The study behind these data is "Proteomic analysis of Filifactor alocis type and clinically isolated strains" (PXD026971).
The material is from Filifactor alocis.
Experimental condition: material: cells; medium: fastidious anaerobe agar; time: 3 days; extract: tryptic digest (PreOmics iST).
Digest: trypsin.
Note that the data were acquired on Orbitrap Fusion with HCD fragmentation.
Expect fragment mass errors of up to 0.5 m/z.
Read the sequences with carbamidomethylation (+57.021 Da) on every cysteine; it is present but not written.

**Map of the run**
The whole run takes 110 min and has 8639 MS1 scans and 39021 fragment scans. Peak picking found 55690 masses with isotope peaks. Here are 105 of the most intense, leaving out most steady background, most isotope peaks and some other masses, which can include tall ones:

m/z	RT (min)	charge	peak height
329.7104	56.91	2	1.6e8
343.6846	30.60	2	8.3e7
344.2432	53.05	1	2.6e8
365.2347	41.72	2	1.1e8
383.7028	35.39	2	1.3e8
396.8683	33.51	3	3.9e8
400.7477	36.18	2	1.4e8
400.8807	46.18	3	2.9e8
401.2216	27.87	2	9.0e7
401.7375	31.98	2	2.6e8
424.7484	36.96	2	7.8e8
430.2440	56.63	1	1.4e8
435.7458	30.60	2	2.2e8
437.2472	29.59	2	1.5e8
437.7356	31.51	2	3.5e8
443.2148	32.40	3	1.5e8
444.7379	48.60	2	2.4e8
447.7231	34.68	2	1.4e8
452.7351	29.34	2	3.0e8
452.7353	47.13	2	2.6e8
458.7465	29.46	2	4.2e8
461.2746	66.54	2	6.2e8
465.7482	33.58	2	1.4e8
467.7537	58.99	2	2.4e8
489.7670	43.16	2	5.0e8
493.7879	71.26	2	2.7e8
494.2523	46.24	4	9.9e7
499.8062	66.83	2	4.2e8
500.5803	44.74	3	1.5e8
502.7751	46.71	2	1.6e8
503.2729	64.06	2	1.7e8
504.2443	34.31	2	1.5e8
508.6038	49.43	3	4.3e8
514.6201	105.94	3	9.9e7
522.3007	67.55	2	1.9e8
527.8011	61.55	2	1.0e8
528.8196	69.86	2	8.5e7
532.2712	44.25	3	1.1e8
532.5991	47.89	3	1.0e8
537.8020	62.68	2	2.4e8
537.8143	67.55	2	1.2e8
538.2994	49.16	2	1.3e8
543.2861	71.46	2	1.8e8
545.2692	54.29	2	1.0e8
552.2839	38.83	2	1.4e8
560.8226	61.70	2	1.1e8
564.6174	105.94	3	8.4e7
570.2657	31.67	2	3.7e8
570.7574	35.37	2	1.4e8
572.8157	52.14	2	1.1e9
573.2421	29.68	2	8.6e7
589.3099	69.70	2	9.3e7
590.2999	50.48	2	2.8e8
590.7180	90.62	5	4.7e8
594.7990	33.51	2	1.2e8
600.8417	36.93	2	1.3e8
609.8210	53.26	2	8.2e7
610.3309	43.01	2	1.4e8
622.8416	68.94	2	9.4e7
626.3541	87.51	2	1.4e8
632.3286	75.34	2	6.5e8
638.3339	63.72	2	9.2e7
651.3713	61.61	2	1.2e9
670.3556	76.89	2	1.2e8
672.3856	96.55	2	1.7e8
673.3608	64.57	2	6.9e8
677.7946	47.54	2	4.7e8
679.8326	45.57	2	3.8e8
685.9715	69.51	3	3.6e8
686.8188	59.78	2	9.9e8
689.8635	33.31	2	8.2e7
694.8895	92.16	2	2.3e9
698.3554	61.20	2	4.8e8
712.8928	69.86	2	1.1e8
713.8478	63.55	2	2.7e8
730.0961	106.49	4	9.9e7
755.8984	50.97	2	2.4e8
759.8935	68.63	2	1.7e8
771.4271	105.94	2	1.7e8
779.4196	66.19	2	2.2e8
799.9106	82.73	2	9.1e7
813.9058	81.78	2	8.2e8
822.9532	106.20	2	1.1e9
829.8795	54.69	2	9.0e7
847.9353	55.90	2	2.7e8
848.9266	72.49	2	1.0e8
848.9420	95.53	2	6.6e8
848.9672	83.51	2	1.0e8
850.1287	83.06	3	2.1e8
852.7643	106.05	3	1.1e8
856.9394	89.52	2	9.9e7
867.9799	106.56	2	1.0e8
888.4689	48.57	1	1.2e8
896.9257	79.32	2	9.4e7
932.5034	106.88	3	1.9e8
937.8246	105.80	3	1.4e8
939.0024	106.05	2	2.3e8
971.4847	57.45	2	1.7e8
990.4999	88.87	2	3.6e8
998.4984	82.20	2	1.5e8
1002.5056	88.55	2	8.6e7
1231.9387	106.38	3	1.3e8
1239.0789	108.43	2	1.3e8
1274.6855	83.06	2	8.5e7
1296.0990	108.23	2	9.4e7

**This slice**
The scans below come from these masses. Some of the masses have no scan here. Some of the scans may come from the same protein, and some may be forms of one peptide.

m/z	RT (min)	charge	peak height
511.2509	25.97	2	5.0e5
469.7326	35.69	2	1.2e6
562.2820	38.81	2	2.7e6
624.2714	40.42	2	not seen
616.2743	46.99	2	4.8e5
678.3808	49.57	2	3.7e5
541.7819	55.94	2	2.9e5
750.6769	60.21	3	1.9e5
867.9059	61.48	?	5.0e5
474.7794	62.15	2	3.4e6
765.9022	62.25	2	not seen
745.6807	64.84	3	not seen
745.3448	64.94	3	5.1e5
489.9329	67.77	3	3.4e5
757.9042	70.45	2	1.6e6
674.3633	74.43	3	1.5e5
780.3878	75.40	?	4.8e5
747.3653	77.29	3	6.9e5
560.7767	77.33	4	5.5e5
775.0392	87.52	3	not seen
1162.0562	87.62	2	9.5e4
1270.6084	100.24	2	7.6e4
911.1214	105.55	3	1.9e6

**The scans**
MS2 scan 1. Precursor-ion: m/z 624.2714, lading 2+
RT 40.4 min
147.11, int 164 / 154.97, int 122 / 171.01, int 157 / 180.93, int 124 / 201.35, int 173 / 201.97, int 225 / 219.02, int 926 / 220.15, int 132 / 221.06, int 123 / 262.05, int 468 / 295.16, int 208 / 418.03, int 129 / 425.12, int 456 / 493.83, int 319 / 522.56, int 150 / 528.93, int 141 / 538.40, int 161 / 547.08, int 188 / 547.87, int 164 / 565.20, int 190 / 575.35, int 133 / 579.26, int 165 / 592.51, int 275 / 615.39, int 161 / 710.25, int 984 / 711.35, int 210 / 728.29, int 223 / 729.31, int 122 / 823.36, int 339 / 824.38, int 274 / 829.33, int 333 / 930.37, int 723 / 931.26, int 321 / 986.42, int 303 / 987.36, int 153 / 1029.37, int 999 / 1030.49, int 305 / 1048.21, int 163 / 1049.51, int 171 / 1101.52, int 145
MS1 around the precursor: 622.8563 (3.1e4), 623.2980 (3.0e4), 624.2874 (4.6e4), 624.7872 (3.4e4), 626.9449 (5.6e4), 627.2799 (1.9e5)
Likeliest peptide: M[Oxidation]NYIYEENR, probability 0.99
Protein: Uncharacterized protein (HMPREF0389_00946, D6GQH1)
Fragment annotation:
ion	m/z
b2+	262.05
y3+	418.03
b3+	425.12
y7++	493.83
y4+	547.08
parent-H2O++	615.39
y5+	710.25
y5+ iso1	711.35
y6+	823.36
y7+	986.42
y7+ iso1	987.36

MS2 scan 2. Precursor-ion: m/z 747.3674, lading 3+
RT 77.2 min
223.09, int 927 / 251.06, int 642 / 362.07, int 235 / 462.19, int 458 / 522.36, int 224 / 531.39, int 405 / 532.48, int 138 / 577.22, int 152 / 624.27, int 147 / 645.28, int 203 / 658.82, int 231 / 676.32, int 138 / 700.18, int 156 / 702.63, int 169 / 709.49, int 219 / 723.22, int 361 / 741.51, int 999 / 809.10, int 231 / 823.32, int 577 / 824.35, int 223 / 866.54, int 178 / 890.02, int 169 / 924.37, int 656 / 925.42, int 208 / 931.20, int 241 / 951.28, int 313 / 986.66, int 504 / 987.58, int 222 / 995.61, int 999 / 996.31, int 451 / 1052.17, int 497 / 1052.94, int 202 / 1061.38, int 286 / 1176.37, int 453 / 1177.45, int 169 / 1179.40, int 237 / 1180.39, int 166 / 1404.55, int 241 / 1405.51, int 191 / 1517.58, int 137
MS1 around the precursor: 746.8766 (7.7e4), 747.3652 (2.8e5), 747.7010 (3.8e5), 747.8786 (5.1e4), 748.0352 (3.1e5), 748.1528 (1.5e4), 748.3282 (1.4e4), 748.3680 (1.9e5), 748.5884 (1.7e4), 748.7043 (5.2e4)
Likeliest peptide: HIEEDVIDIDHTFVDSSLR, probability 0.99
Protein: Uncharacterized protein (HMPREF0389_00946, D6GQH1)
Fragment annotation:
ion	m/z
a2+	223.09
b2+	251.06
b3-H2O+ or b6++	362.07
y4+	462.19
y9-H2O++ or b13+++	522.36
y9++	531.39
y5+	577.22
b5+	624.27
y11++	645.28
b11++	658.82
y6+	676.32
b12-H2O++	700.18
y12++	702.63
b12++	709.49
b6+	723.22
parent-H2O+++	741.51
y14++	809.10
y7+	823.32
y7+ iso1	824.35
y15++	866.54
b15++	890.02
y8+	924.37
y8+ iso1	925.42
y16++	931.20
b8+	951.28
y17++	995.61
y18++	1052.17
y9+	1061.38
y10+	1176.37
y10+ iso1	1177.45
b10+	1179.40
b10+ iso1	1180.39
y12+	1404.55
y12+ iso1	1405.51
y13+	1517.58

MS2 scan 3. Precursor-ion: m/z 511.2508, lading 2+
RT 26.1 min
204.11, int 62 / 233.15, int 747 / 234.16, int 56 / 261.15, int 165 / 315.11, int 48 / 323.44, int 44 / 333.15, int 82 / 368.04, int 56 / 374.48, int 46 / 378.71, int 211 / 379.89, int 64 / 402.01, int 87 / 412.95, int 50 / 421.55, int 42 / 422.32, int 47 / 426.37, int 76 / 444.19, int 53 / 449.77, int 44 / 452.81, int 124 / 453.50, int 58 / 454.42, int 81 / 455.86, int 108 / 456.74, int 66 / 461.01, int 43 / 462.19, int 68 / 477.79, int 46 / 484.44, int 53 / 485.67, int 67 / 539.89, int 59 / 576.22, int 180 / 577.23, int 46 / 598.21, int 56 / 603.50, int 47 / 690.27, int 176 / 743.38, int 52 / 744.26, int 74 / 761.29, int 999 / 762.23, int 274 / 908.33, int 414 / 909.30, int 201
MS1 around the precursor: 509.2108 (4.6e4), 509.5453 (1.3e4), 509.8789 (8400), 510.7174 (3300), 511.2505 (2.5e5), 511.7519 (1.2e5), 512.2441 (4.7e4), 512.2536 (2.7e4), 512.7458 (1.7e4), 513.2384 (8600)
Likeliest peptide: IFANNEEGK, probability 0.99
Protein: Uncharacterized protein (HMPREF0389_00946, D6GQH1)
Fragment annotation:
ion	m/z
y2+	204.11
a2+	233.15
b2+	261.15
y3+	333.15
y4-H2O+	444.19
y4+	462.19
y5+	576.22
y5+ iso1	577.23
y6+	690.27
y7-H2O+	743.38
y7-NH3+	744.26
y7+	761.29
y7+ iso1	762.23
y8+	908.33
y8+ iso1	909.30

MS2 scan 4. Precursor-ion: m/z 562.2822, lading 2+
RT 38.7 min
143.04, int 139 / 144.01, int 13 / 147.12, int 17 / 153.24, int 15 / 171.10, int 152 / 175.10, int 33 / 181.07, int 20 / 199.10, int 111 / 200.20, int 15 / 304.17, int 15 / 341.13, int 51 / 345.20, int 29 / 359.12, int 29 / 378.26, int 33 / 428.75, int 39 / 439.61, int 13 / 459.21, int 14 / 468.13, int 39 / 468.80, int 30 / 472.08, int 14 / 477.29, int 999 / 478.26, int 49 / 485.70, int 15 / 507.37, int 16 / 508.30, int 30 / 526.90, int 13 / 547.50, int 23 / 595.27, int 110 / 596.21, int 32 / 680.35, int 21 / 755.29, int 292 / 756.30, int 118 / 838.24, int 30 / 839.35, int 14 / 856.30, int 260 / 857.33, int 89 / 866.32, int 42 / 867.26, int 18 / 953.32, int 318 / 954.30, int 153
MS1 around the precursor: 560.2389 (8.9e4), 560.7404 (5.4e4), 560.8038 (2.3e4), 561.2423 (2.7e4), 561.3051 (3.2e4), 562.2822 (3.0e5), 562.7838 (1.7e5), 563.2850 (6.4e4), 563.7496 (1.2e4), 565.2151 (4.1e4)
Likeliest peptide: AVPTCSYAVR, probability 0.99
Protein: Uncharacterized protein (HMPREF0389_00946, D6GQH1)
Fragment annotation:
ion	m/z
a2+	143.04
b2+	171.10
y1+	175.10
a4+	341.13
y3+	345.20
y6++	378.26
y7++	428.75
y8++	477.29
y4+	508.30
y5+	595.27
y5+ iso1	596.21
y6+	755.29
y6+ iso1	756.30
y7-H2O+	838.24
y7+	856.30
y7+ iso1	857.33
y8+	953.32
y8+ iso1	954.30

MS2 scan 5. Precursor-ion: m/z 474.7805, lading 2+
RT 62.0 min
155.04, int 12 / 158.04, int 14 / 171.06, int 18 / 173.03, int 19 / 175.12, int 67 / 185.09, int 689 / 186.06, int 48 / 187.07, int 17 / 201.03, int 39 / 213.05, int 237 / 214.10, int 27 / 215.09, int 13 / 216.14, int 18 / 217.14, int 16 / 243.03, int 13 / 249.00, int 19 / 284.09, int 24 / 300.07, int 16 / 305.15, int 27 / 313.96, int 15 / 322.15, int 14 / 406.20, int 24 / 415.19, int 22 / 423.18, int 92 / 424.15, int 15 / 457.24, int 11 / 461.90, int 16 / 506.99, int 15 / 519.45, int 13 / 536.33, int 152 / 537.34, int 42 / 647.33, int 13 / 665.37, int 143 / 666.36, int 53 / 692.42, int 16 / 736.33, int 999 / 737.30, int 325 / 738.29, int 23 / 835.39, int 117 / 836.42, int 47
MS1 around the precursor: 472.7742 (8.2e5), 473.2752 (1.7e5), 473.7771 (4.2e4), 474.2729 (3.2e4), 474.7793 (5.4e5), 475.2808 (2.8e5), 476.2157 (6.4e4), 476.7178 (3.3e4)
Likeliest peptide: LVAEITFR, probability 0.99
Protein: Uncharacterized protein (HMPREF0389_00946, D6GQH1)
Fragment annotation:
ion	m/z
y1+	175.12
a2+	185.09
b2+	213.05
b3+	284.09
y2-NH3+	305.15
y3-NH3+	406.20
y3+	423.18
y3+ iso1	424.15
y4+	536.33
y4+ iso1	537.34
y5+	665.37
y5+ iso1	666.36
y6+	736.33
y6+ iso1	737.30
y7+	835.39
y7+ iso1	836.42

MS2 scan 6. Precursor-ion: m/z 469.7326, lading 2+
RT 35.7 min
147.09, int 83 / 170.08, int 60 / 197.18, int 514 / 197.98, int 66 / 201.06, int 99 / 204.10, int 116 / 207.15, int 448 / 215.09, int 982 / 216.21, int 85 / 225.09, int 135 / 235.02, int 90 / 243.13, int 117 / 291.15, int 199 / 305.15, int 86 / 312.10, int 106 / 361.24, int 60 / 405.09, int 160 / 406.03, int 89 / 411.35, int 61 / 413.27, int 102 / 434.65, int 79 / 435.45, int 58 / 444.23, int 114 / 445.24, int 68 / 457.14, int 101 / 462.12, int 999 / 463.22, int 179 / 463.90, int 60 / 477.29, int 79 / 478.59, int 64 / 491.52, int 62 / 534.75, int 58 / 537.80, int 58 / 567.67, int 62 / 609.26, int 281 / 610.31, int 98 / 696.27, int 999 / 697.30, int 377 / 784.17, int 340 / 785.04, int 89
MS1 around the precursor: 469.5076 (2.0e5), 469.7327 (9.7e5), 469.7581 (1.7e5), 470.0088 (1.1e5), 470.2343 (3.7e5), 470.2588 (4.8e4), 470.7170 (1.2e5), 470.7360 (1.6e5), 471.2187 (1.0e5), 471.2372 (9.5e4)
Likeliest peptide: EISFGNSGK, probability 0.99
Protein: Uncharacterized protein (HMPREF0389_00424, D6GS68)
Fragment annotation:
ion	m/z
y1+	147.09
y2+	204.10
a2+	215.09
b2-H2O+	225.09
b2+	243.13
y3+	291.15
y6++	305.15
b3-H2O+	312.10
y4+	405.09
y5-H2O+	444.23
y5+	462.12
y5+ iso1	463.22
b4+	477.29
y6+	609.26
y6+ iso1	610.31
y7+	696.27
y7+ iso1	697.30

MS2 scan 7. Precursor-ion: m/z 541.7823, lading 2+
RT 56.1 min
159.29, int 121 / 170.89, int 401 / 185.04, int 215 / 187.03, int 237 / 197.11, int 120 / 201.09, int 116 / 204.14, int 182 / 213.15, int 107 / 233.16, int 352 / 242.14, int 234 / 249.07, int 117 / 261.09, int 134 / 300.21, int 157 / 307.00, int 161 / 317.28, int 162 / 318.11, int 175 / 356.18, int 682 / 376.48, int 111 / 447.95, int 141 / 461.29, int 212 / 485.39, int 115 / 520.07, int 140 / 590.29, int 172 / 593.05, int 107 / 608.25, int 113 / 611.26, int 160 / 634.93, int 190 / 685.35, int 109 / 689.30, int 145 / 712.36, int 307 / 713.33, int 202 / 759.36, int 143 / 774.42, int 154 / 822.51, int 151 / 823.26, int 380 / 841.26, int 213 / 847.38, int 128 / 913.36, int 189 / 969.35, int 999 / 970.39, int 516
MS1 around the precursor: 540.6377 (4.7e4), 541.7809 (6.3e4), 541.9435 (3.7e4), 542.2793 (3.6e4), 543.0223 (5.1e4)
Likeliest peptide: LGAETYMLGK, probability 0.99
Protein: Ribokinase (rbsK, D6GRT5)
Fragment annotation:
ion	m/z
b2+	170.89
y2-NH3+	187.03
y2+	204.14
b3+	242.14
y3-NH3+	300.21
y3+	317.28
y9++	485.39
y5+	611.26
y6+	712.36
y7+	841.26
y9+	969.35
y9+ iso1	970.39

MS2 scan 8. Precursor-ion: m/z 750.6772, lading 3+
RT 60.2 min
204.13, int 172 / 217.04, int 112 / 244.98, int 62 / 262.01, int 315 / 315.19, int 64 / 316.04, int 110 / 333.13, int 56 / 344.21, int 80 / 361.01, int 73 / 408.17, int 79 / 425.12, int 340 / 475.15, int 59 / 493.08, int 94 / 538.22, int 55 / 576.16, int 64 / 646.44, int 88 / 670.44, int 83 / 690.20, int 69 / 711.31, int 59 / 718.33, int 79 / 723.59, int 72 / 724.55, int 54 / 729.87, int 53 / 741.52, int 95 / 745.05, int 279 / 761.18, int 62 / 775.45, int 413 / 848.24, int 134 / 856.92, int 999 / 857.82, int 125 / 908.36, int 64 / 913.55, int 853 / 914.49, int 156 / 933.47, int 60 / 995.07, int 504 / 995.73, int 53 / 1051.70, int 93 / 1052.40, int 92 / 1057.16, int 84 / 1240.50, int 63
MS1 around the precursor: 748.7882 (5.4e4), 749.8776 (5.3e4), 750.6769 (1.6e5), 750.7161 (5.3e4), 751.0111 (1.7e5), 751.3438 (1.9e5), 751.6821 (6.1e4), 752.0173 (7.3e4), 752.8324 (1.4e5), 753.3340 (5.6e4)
Relative to scan 1, this peptide measures about 1002.48 Da heavier. Shared peaks include scan 1's b2+ and b3+. Shifted by that mass, divided by the ion's charge: that scan's y7++ to 995.07 (y16++ here).
Likeliest peptide: M[Oxidation]NYIYEENRIFANNEEGK, probability 0.99
Protein: Uncharacterized protein (HMPREF0389_00946, D6GQH1)
Fragment annotation:
ion	m/z
y2+	204.13
b2-NH3+	244.98
b2+	262.01
y3-H2O+	315.19
y3-NH3+	316.04
y3+	333.13
b3-NH3+	408.17
b3+	425.12
b4+	538.22
y5+	576.16
y11++	646.44
y6+	690.20
y12++	711.31
y7+	761.18
y13++	775.45
y14-H2O++ or y14-NH3++	848.24
y14++	856.92
y8+	908.36
y15++	913.55
y16++	995.07
b17++ or y17++	1052.40

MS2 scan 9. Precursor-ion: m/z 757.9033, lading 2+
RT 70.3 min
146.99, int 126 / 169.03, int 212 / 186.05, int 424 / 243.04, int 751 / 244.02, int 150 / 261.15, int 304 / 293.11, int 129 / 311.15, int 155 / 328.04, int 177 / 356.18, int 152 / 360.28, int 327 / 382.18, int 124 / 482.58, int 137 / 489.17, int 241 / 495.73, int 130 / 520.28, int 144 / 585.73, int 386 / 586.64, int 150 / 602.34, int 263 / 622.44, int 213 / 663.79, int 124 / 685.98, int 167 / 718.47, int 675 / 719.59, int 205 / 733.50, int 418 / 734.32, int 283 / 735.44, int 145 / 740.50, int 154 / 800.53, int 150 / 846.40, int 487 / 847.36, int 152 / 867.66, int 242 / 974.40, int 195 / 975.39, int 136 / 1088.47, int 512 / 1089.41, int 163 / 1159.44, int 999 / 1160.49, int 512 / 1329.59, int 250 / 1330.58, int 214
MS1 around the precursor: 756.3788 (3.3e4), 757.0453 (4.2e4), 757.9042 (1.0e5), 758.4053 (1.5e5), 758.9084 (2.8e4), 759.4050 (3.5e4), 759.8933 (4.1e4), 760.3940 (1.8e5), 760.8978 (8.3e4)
Likeliest peptide: GQGIANQLMLEVNK, probability 0.99
Protein: Uncharacterized protein (HMPREF0389_00946, D6GQH1)
Fragment annotation:
ion	m/z
y1+	146.99
b2-NH3+	169.03
b2+	186.05
b3+	243.04
y2+	261.15
a4+	328.04
b4+	356.18
y3+	360.28
y4+	489.17
y5+	602.34
y6+	733.50
y7+	846.40
y7+ iso1	847.36
y8+	974.40
y8+ iso1	975.39
y9+	1088.47
y9+ iso1	1089.41
y10+	1159.44
y10+ iso1	1160.49
y12+	1329.59
y12+ iso1	1330.58

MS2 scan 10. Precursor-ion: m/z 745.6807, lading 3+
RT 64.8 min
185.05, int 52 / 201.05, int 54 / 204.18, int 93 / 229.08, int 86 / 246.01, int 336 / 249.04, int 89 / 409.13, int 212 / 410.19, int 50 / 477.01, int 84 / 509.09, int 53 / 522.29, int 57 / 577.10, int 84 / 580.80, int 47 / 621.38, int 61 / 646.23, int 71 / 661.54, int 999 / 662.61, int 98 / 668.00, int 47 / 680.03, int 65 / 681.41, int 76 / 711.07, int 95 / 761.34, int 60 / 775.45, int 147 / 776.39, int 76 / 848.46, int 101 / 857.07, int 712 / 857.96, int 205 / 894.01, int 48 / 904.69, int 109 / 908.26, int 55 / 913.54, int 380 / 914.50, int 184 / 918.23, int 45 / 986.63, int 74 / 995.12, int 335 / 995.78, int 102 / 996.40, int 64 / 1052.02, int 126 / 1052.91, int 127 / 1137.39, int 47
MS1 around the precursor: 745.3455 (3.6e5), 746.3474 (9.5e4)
Likeliest peptide: MNYIYEENRIFANNEEGK picked at isotope +1, probability 0.99
Protein: Uncharacterized protein (HMPREF0389_00946, D6GQH1)
Fragment annotation:
ion	m/z
y2+	204.18
b2-NH3+	229.08
b2+	246.01
b3+	409.13
b3+ iso1	410.19
b4+	522.29
y11++	646.23
y12++	711.07
y7+	761.34
y13++	775.45
y14++	857.07
y15-H2O++	904.69
y8+	908.26
y15++	913.54
y16++	995.12
y17++	1052.02

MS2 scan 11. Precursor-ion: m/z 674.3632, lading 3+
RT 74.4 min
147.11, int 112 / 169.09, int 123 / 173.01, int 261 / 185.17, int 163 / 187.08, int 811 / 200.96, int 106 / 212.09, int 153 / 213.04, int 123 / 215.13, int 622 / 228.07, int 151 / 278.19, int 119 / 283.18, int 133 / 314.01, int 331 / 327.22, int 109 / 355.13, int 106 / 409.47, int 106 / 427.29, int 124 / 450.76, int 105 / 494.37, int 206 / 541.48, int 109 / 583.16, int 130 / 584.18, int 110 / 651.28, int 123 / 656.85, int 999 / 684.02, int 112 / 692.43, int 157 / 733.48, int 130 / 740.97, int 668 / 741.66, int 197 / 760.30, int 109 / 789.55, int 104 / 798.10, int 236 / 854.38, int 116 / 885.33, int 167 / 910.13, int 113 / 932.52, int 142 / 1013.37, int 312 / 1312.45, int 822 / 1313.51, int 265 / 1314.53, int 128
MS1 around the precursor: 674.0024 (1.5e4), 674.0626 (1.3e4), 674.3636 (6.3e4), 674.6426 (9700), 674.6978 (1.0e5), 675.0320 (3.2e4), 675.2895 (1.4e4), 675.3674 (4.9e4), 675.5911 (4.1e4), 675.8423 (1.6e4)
Likeliest peptide: TIVLNPAPAMEVSDHVLSK, probability 0.99
Protein: Ribokinase (rbsK, D6GRT5)
Fragment annotation:
ion	m/z
a2+	187.08
b2+	215.13
b3+	314.01
b7++	355.13
y14+++	494.37
y5+	583.16
y12++	656.85
y13++	692.43
y14++	740.97
y15++	798.10
y16++	854.38
b17-H2O++	885.33
y9+	1013.37
y12+	1312.45
y12+ iso1	1313.51

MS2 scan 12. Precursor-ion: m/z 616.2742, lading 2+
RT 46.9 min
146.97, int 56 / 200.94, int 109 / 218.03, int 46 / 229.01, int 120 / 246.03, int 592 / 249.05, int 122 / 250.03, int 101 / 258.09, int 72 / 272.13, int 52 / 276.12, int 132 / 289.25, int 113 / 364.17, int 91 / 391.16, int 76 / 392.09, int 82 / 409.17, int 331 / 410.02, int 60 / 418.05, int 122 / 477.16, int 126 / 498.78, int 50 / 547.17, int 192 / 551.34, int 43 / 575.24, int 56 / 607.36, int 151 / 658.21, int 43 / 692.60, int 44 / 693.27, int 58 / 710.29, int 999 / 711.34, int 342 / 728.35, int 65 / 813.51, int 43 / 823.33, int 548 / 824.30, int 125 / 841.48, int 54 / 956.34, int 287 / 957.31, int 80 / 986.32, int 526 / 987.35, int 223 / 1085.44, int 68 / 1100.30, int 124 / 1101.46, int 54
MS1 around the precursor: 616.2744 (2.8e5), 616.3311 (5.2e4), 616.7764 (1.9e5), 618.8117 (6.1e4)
Relative to scan 1, the neutral mass is about 15.99 Da lighter. The peaks in common include that scan's y3+, y4+, y5+, y6+ and y7+. Moved by the same mass: scan 1's b2+ to 246.03, b3+ to 409.17.
Likeliest peptide: MNYIYEENR, probability 0.99
Protein: Uncharacterized protein (HMPREF0389_00946, D6GQH1)
Fragment annotation:
ion	m/z
a2+	218.03
b2-NH3+	229.01
b2+	246.03
y2-NH3+	272.13
y2+	289.25
b3-H2O+	391.16
b3-NH3+	392.09
b3+	409.17
b3+ iso1	410.02
y3+	418.05
y4+	547.17
parent-H2O++	607.36
y5-NH3+	693.27
y5+	710.29
y5+ iso1	711.34
y6+	823.33
y6+ iso1	824.30
y7+	986.32
y7+ iso1	987.35
y8+	1100.30
y8+ iso1	1101.46

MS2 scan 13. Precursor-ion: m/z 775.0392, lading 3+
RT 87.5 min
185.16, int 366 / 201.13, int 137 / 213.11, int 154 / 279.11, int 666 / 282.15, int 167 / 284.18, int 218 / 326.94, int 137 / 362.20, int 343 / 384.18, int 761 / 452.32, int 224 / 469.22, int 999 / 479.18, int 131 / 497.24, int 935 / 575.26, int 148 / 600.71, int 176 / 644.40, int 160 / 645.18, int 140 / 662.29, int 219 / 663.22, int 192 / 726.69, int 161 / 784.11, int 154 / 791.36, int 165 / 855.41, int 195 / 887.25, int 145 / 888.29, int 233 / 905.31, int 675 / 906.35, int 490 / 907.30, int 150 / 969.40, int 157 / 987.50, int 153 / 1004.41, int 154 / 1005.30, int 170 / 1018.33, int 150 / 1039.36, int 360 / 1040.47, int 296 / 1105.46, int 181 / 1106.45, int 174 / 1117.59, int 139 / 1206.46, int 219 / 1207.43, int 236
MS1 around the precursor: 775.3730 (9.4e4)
Likeliest peptide: VGNDGFADEVLTSLNESNVNTK, probability 0.90
Protein: Ribokinase (rbsK, D6GRT5)
Fragment annotation:
ion	m/z
y3+	362.20
y5+	575.26
b12-H2O++	600.71
y6+	662.29
y7+	791.36
b9-NH3+ or y8-NH3+	888.29
b9+ or y8+	905.31
y18++	969.40
b10+	1004.41
y10+	1105.46
b11+	1117.59
y11+	1206.46

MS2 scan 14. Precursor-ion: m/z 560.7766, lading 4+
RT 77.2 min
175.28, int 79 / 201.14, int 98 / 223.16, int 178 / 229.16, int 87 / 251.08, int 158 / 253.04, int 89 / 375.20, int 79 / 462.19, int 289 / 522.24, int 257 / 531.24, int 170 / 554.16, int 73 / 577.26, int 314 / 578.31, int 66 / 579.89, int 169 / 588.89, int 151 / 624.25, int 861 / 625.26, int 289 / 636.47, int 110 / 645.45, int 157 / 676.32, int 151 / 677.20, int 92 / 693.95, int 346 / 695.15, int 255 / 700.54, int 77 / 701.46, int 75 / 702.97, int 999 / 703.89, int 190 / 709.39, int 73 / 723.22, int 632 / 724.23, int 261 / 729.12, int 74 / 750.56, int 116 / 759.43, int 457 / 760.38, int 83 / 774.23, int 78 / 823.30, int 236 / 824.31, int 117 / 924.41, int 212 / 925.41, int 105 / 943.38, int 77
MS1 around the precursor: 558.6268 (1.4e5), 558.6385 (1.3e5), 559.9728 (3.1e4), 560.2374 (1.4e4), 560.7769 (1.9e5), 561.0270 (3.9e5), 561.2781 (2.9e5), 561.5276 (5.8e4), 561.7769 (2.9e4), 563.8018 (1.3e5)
The same neutral mass as scan 2, in a different charge state and at about the same time. The peaks in common include that scan's y4+, y5+, y6+, y7+, y8+, y9++, y11++ and y12++.
Likeliest peptide: HIEEDVIDIDHTFVDSSLR, probability 0.99
Protein: Uncharacterized protein (HMPREF0389_00946, D6GQH1)
Fragment annotation:
ion	m/z
a2+	223.16
b2+	251.08
y3+	375.20
y4+	462.19
y9-H2O++ or b13+++	522.24
y9++	531.24
y5+	577.26
y5+ iso1	578.31
y10-H2O++	579.89
y10++	588.89
b5+	624.25
b5+ iso1	625.26
y11-H2O++	636.47
y11++	645.45
y6+	676.32
y12-H2O++	693.95
y12++	702.97
b12++	709.39
b6+	723.22
b6+ iso1	724.23
y13-H2O++	750.56
y13++	759.43
y7+	823.30
y7+ iso1	824.31
y8+	924.41
y8+ iso1	925.41

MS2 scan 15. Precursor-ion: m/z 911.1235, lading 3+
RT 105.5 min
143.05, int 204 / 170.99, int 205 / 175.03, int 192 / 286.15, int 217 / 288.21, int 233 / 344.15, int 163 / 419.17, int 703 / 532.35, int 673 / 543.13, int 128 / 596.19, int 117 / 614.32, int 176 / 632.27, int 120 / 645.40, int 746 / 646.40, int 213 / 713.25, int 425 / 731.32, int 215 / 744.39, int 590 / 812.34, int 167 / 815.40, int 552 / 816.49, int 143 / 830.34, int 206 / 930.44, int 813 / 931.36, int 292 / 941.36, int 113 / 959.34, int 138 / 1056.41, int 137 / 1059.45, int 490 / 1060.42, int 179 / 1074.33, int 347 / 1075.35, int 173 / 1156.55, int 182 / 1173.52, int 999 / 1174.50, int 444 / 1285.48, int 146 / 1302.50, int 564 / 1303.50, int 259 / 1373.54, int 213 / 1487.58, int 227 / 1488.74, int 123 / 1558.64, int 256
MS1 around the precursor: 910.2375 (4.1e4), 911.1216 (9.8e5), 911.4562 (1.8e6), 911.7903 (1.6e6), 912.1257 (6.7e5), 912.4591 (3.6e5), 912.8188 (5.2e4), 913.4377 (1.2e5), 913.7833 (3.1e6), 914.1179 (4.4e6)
Likeliest peptide: AVDSAGIVVEDVAN[Deamidated]AENEDAVLLM[Oxidation]LR picked at isotope +1, probability 0.60; AVDSAGIVVEDVANAEN[Deamidated]EDAVLLM[Oxidation]LR picked at isotope +1, probability 0.25
Protein: Uncharacterized protein (HMPREF0389_00424, D6GS68)
Fragment annotation for the leading candidate:
ion	m/z
a2+	143.05
b2+	170.99
y1+	175.03
b3+	286.15
y2+	288.21
b7-H2O+	596.19
b7+	614.32
b8+	713.25
b9+	812.34
b10+	941.36
b11+	1056.41
y19++	1059.45
y13-NH3+	1487.58
y13-NH3+ iso1	1488.74
y14-NH3+	1558.64

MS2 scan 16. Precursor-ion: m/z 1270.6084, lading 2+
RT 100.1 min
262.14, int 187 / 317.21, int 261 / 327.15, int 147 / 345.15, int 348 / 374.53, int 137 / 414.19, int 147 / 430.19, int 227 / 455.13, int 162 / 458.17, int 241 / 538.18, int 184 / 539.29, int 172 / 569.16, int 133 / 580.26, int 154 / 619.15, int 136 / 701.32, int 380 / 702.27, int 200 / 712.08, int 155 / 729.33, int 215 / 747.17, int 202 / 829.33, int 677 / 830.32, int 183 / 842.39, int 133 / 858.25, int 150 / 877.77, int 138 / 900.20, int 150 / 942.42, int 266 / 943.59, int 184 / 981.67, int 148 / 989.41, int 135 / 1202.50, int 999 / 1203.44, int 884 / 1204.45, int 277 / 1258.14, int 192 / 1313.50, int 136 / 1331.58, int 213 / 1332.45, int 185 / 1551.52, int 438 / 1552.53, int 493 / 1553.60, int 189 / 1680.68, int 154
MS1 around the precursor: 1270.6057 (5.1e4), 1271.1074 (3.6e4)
Likeliest peptide: ISSGISSDLEGYEPYIQYYLDK, probability 0.99
Protein: Ribokinase (rbsK, D6GRT5)
Fragment annotation:
ion	m/z
y2+	262.14
a4+	317.21
b4-H2O+	327.15
b4+	345.15
a5+	430.19
b5+	458.17
y4+	538.18
y5+	701.32
y5+ iso1	702.27
b8-H2O+	729.33
b8+	747.17
y6+	829.33
y6+ iso1	830.32
b9-H2O+	842.39
y7+	942.42
y7+ iso1	943.59
b10+	989.41
y9+	1202.50
y9+ iso1	1203.44
y10-H2O+	1313.50
y10+	1331.58
y10+ iso1	1332.45
y12+	1551.52
y12+ iso1	1552.53
y13+	1680.68

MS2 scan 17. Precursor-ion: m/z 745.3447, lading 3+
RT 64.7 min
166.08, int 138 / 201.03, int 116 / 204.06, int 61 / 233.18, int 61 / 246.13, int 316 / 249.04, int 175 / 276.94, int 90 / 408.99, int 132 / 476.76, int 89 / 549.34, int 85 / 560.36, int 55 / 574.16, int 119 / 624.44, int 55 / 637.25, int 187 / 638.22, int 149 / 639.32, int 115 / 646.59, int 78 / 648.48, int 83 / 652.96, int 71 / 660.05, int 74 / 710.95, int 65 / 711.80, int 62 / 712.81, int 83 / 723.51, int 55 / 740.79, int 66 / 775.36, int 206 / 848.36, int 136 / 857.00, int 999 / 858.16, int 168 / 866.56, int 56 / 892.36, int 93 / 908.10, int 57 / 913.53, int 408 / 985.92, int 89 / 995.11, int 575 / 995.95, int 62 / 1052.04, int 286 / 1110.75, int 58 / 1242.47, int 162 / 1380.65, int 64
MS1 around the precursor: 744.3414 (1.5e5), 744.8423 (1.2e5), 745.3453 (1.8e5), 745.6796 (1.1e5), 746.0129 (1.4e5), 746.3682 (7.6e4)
Relative to scan 8, the neutral mass is about 16.00 Da lighter. Shared peaks include scan 8's y2+, y11++, y12++, y13++, y14++, y15++ and y16++. Moved by the same mass: scan 8's b2+ to 246.13, b3+ to 408.99.
Likeliest peptide: MNYIYEENRIFANNEEGK, probability 0.99
Protein: Uncharacterized protein (HMPREF0389_00946, D6GQH1)
Fragment annotation:
ion	m/z
y2+	204.06
b2+	246.13
b3+	408.99
y11-H2O++	637.25
y11++	646.59
y12++	710.95
y13++	775.36
y14-NH3++ or y14-H2O++	848.36
y14++	857.00
y15++	913.53
y16-H2O++	985.92
y16++	995.11
y17++	1052.04

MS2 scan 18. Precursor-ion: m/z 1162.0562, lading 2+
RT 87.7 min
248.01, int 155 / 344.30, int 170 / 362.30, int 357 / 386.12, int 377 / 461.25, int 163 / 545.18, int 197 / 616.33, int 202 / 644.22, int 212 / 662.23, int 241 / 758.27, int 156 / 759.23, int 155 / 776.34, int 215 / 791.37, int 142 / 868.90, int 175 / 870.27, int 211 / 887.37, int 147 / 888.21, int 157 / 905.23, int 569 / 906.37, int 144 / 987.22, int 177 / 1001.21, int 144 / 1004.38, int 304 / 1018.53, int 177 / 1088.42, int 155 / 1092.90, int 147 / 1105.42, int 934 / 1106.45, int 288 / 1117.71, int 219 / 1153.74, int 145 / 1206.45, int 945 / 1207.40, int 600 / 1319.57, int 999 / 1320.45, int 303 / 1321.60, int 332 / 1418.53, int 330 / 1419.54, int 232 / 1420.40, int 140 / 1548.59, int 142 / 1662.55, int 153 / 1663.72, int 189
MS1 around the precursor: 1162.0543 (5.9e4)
The same neutral mass as scan 13, in a different charge state and at about the same time. Shared peaks include that scan's b10+, y3+, y6+, y7+, y10+ and y11+.
Likeliest peptide: VGNDGFADEVLTSLNESNVNTK, probability 0.99
Protein: Ribokinase (rbsK, D6GRT5)
Fragment annotation:
ion	m/z
y2+	248.01
y3+	362.30
b4+	386.12
y4+	461.25
b7-NH3+ or y6-H2O+	644.22
y6+	662.23
b8-H2O+	758.27
b8+	776.34
y7+	791.37
b9-H2O+ or y8-H2O+	887.37
b9-NH3+	888.21
y8+ or b9+	905.23
b10-NH3+	987.22
b10+	1004.38
y9+	1018.53
y10-NH3+	1088.42
y10+	1105.42
y10+ iso1	1106.45
y11+	1206.45
y11+ iso1	1207.40
y12+	1319.57
y12+ iso1	1320.45
y13+ or b14+	1418.53
y15+	1662.55
y15+ iso1	1663.72

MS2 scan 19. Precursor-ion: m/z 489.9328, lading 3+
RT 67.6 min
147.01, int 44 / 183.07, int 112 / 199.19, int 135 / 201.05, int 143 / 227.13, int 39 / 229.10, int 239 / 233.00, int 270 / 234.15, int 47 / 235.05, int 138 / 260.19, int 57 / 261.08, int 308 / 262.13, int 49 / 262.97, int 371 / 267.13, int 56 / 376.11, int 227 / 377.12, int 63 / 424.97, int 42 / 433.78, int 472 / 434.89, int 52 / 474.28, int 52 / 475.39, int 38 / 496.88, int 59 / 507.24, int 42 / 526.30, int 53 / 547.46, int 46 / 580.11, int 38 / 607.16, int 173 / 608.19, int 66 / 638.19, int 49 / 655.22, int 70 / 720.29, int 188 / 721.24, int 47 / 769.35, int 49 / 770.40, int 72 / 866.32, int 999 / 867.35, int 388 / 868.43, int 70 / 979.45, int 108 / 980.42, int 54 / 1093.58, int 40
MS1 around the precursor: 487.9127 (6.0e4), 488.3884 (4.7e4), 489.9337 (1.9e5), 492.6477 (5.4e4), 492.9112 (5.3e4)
Likeliest peptide: IDFLIPNEHEIK, probability 0.99
Protein: Ribokinase (rbsK, D6GRT5)
Fragment annotation:
ion	m/z
y1+	147.01
a2+	201.05
b2+	229.10
y2+	260.19
b3+	376.11
b3+ iso1	377.12
y7++	433.78
y4+	526.30
y5-NH3+	638.19
y5+	655.22
y6+	769.35
y7+	866.32
y7+ iso1	867.35
y8+	979.45
y8+ iso1	980.42

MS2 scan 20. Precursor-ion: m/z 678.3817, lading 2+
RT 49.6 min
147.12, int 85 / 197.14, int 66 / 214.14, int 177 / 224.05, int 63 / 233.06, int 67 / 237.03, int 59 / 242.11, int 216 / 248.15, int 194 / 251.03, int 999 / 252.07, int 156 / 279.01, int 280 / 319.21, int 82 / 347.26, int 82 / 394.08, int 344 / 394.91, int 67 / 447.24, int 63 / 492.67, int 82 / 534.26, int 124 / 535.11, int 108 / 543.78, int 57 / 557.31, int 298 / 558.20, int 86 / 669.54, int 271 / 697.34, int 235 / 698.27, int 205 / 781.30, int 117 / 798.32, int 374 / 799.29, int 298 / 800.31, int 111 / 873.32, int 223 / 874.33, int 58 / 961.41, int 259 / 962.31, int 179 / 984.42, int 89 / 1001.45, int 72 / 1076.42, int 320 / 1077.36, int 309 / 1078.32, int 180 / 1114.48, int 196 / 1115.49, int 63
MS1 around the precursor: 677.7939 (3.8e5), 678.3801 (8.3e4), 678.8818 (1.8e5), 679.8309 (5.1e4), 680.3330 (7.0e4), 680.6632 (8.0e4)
Likeliest peptide: QIIQSNDPIVTK, probability 0.99
Protein: Prepilin-type cleavage/methylation N-terminal domain protein (HMPREF0389_00393, D6GS37)
Fragment annotation:
ion	m/z
y1+	147.12
a2+	214.14
b2-H2O+	224.05
b2+	242.11
y2+	248.15
y3+	347.26
y7++	394.08
y5+	557.31
y5+ iso1	558.20
parent-H2O++	669.54
b7-H2O+	781.30
y8+	873.32
y8+ iso1	874.33
y9-NH3+	984.42
y9+	1001.45
y10+	1114.48
y10+ iso1	1115.49

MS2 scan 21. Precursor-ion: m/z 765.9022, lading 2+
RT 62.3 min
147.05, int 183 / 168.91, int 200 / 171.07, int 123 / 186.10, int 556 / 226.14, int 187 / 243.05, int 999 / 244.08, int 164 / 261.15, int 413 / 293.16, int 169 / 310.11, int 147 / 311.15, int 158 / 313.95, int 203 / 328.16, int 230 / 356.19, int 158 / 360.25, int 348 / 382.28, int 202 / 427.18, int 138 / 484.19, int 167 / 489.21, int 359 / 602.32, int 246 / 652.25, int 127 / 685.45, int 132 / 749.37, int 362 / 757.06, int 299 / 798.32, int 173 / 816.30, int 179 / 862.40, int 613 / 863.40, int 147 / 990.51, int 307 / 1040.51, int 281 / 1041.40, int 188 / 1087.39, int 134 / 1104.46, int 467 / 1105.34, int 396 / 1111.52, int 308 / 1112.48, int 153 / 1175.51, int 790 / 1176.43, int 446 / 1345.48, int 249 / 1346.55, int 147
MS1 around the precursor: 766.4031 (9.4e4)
Compared with scan 9, the neutral mass is about 16.00 Da heavier. The peaks in common include that scan's b2+, b3+, b4+, y1+, y2+, y3+, y4+ and y5+. Shifted by that mass: that scan's y6+ to 749.37, y7+ to 862.40, y8+ to 990.51, y9+ to 1104.46, y10+ to 1175.51.
Likeliest peptide: GQGIANQLM[Oxidation]LEVNK, probability 0.99
Protein: Uncharacterized protein (HMPREF0389_00946, D6GQH1)
Fragment annotation:
ion	m/z
y1+	147.05
b2-NH3+	168.91
b2+	186.10
b3-NH3+	226.14
b3+	243.05
y2+	261.15
a4+	328.16
b4+	356.19
y3+	360.25
b5+	427.18
y4+	489.21
y5+	602.32
b7-NH3+	652.25
y6+	749.37
parent-H2O++	757.06
y7+	862.40
y7+ iso1	863.40
y8+	990.51
y9+	1104.46
y9+ iso1	1105.34
y10+	1175.51
y10+ iso1	1176.43

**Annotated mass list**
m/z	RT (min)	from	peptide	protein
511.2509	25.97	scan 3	IFANNEEGK	Uncharacterized protein (D6GQH1)
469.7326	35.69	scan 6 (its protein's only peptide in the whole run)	EISFGNSGK	Uncharacterized protein (D6GS68) (rests on one peptide)
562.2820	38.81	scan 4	AVPTCSYAVR	Uncharacterized protein (D6GQH1)
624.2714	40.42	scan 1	M[Oxidation]NYIYEENR	Uncharacterized protein (D6GQH1)
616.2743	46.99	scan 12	MNYIYEENR	Uncharacterized protein (D6GQH1)
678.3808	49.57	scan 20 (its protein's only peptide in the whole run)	QIIQSNDPIVTK	Prepilin-type cleavage/methylation N-terminal domain protein (D6GS37) (rests on one peptide)
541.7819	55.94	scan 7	LGAETYMLGK	rbsK
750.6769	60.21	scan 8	M[Oxidation]NYIYEENRIFANNEEGK	Uncharacterized protein (D6GQH1)
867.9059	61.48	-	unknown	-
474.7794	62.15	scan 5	LVAEITFR	Uncharacterized protein (D6GQH1)
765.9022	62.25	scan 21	GQGIANQLM[Oxidation]LEVNK	Uncharacterized protein (D6GQH1)
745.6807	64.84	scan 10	MNYIYEENRIFANNEEGK picked at isotope +1	Uncharacterized protein (D6GQH1)
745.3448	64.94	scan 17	MNYIYEENRIFANNEEGK	Uncharacterized protein (D6GQH1)
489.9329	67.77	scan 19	IDFLIPNEHEIK	rbsK
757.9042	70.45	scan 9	GQGIANQLMLEVNK	Uncharacterized protein (D6GQH1)
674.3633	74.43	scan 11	TIVLNPAPAMEVSDHVLSK	rbsK
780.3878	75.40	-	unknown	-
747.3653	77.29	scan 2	HIEEDVIDIDHTFVDSSLR	Uncharacterized protein (D6GQH1)
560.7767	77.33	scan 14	HIEEDVIDIDHTFVDSSLR	Uncharacterized protein (D6GQH1)
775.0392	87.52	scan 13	VGNDGFADEVLTSLNESNVNTK	rbsK
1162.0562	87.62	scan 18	VGNDGFADEVLTSLNESNVNTK	rbsK
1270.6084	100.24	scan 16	ISSGISSDLEGYEPYIQYYLDK	rbsK
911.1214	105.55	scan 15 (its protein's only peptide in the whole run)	AVDSAGIVVEDVAN[Deamidated]AENEDAVLLM[Oxidation]LR picked at isotope +1 (uncertain)	Uncharacterized protein (D6GS68) (rests on one peptide)

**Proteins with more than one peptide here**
- Scans 1, 2, 3, 4, 5, 8, 9, 10, 12, 14, 17 and 21: 7 peptides of Uncharacterized protein (HMPREF0389_00946, D6GQH1). These scans cover residues 1-59 and 68-77 of its 92 residues.
- Scans 6 and 15: 2 peptides of Uncharacterized protein (HMPREF0389_00424, D6GS68). These scans cover residues 9-34 and 51-59 of its 70 residues.
- Scans 7, 11, 13, 16, 18 and 19: 5 peptides of Ribokinase (rbsK, D6GRT5). These scans cover residues 49-80, 156-186 and 188-209 of its 299 residues.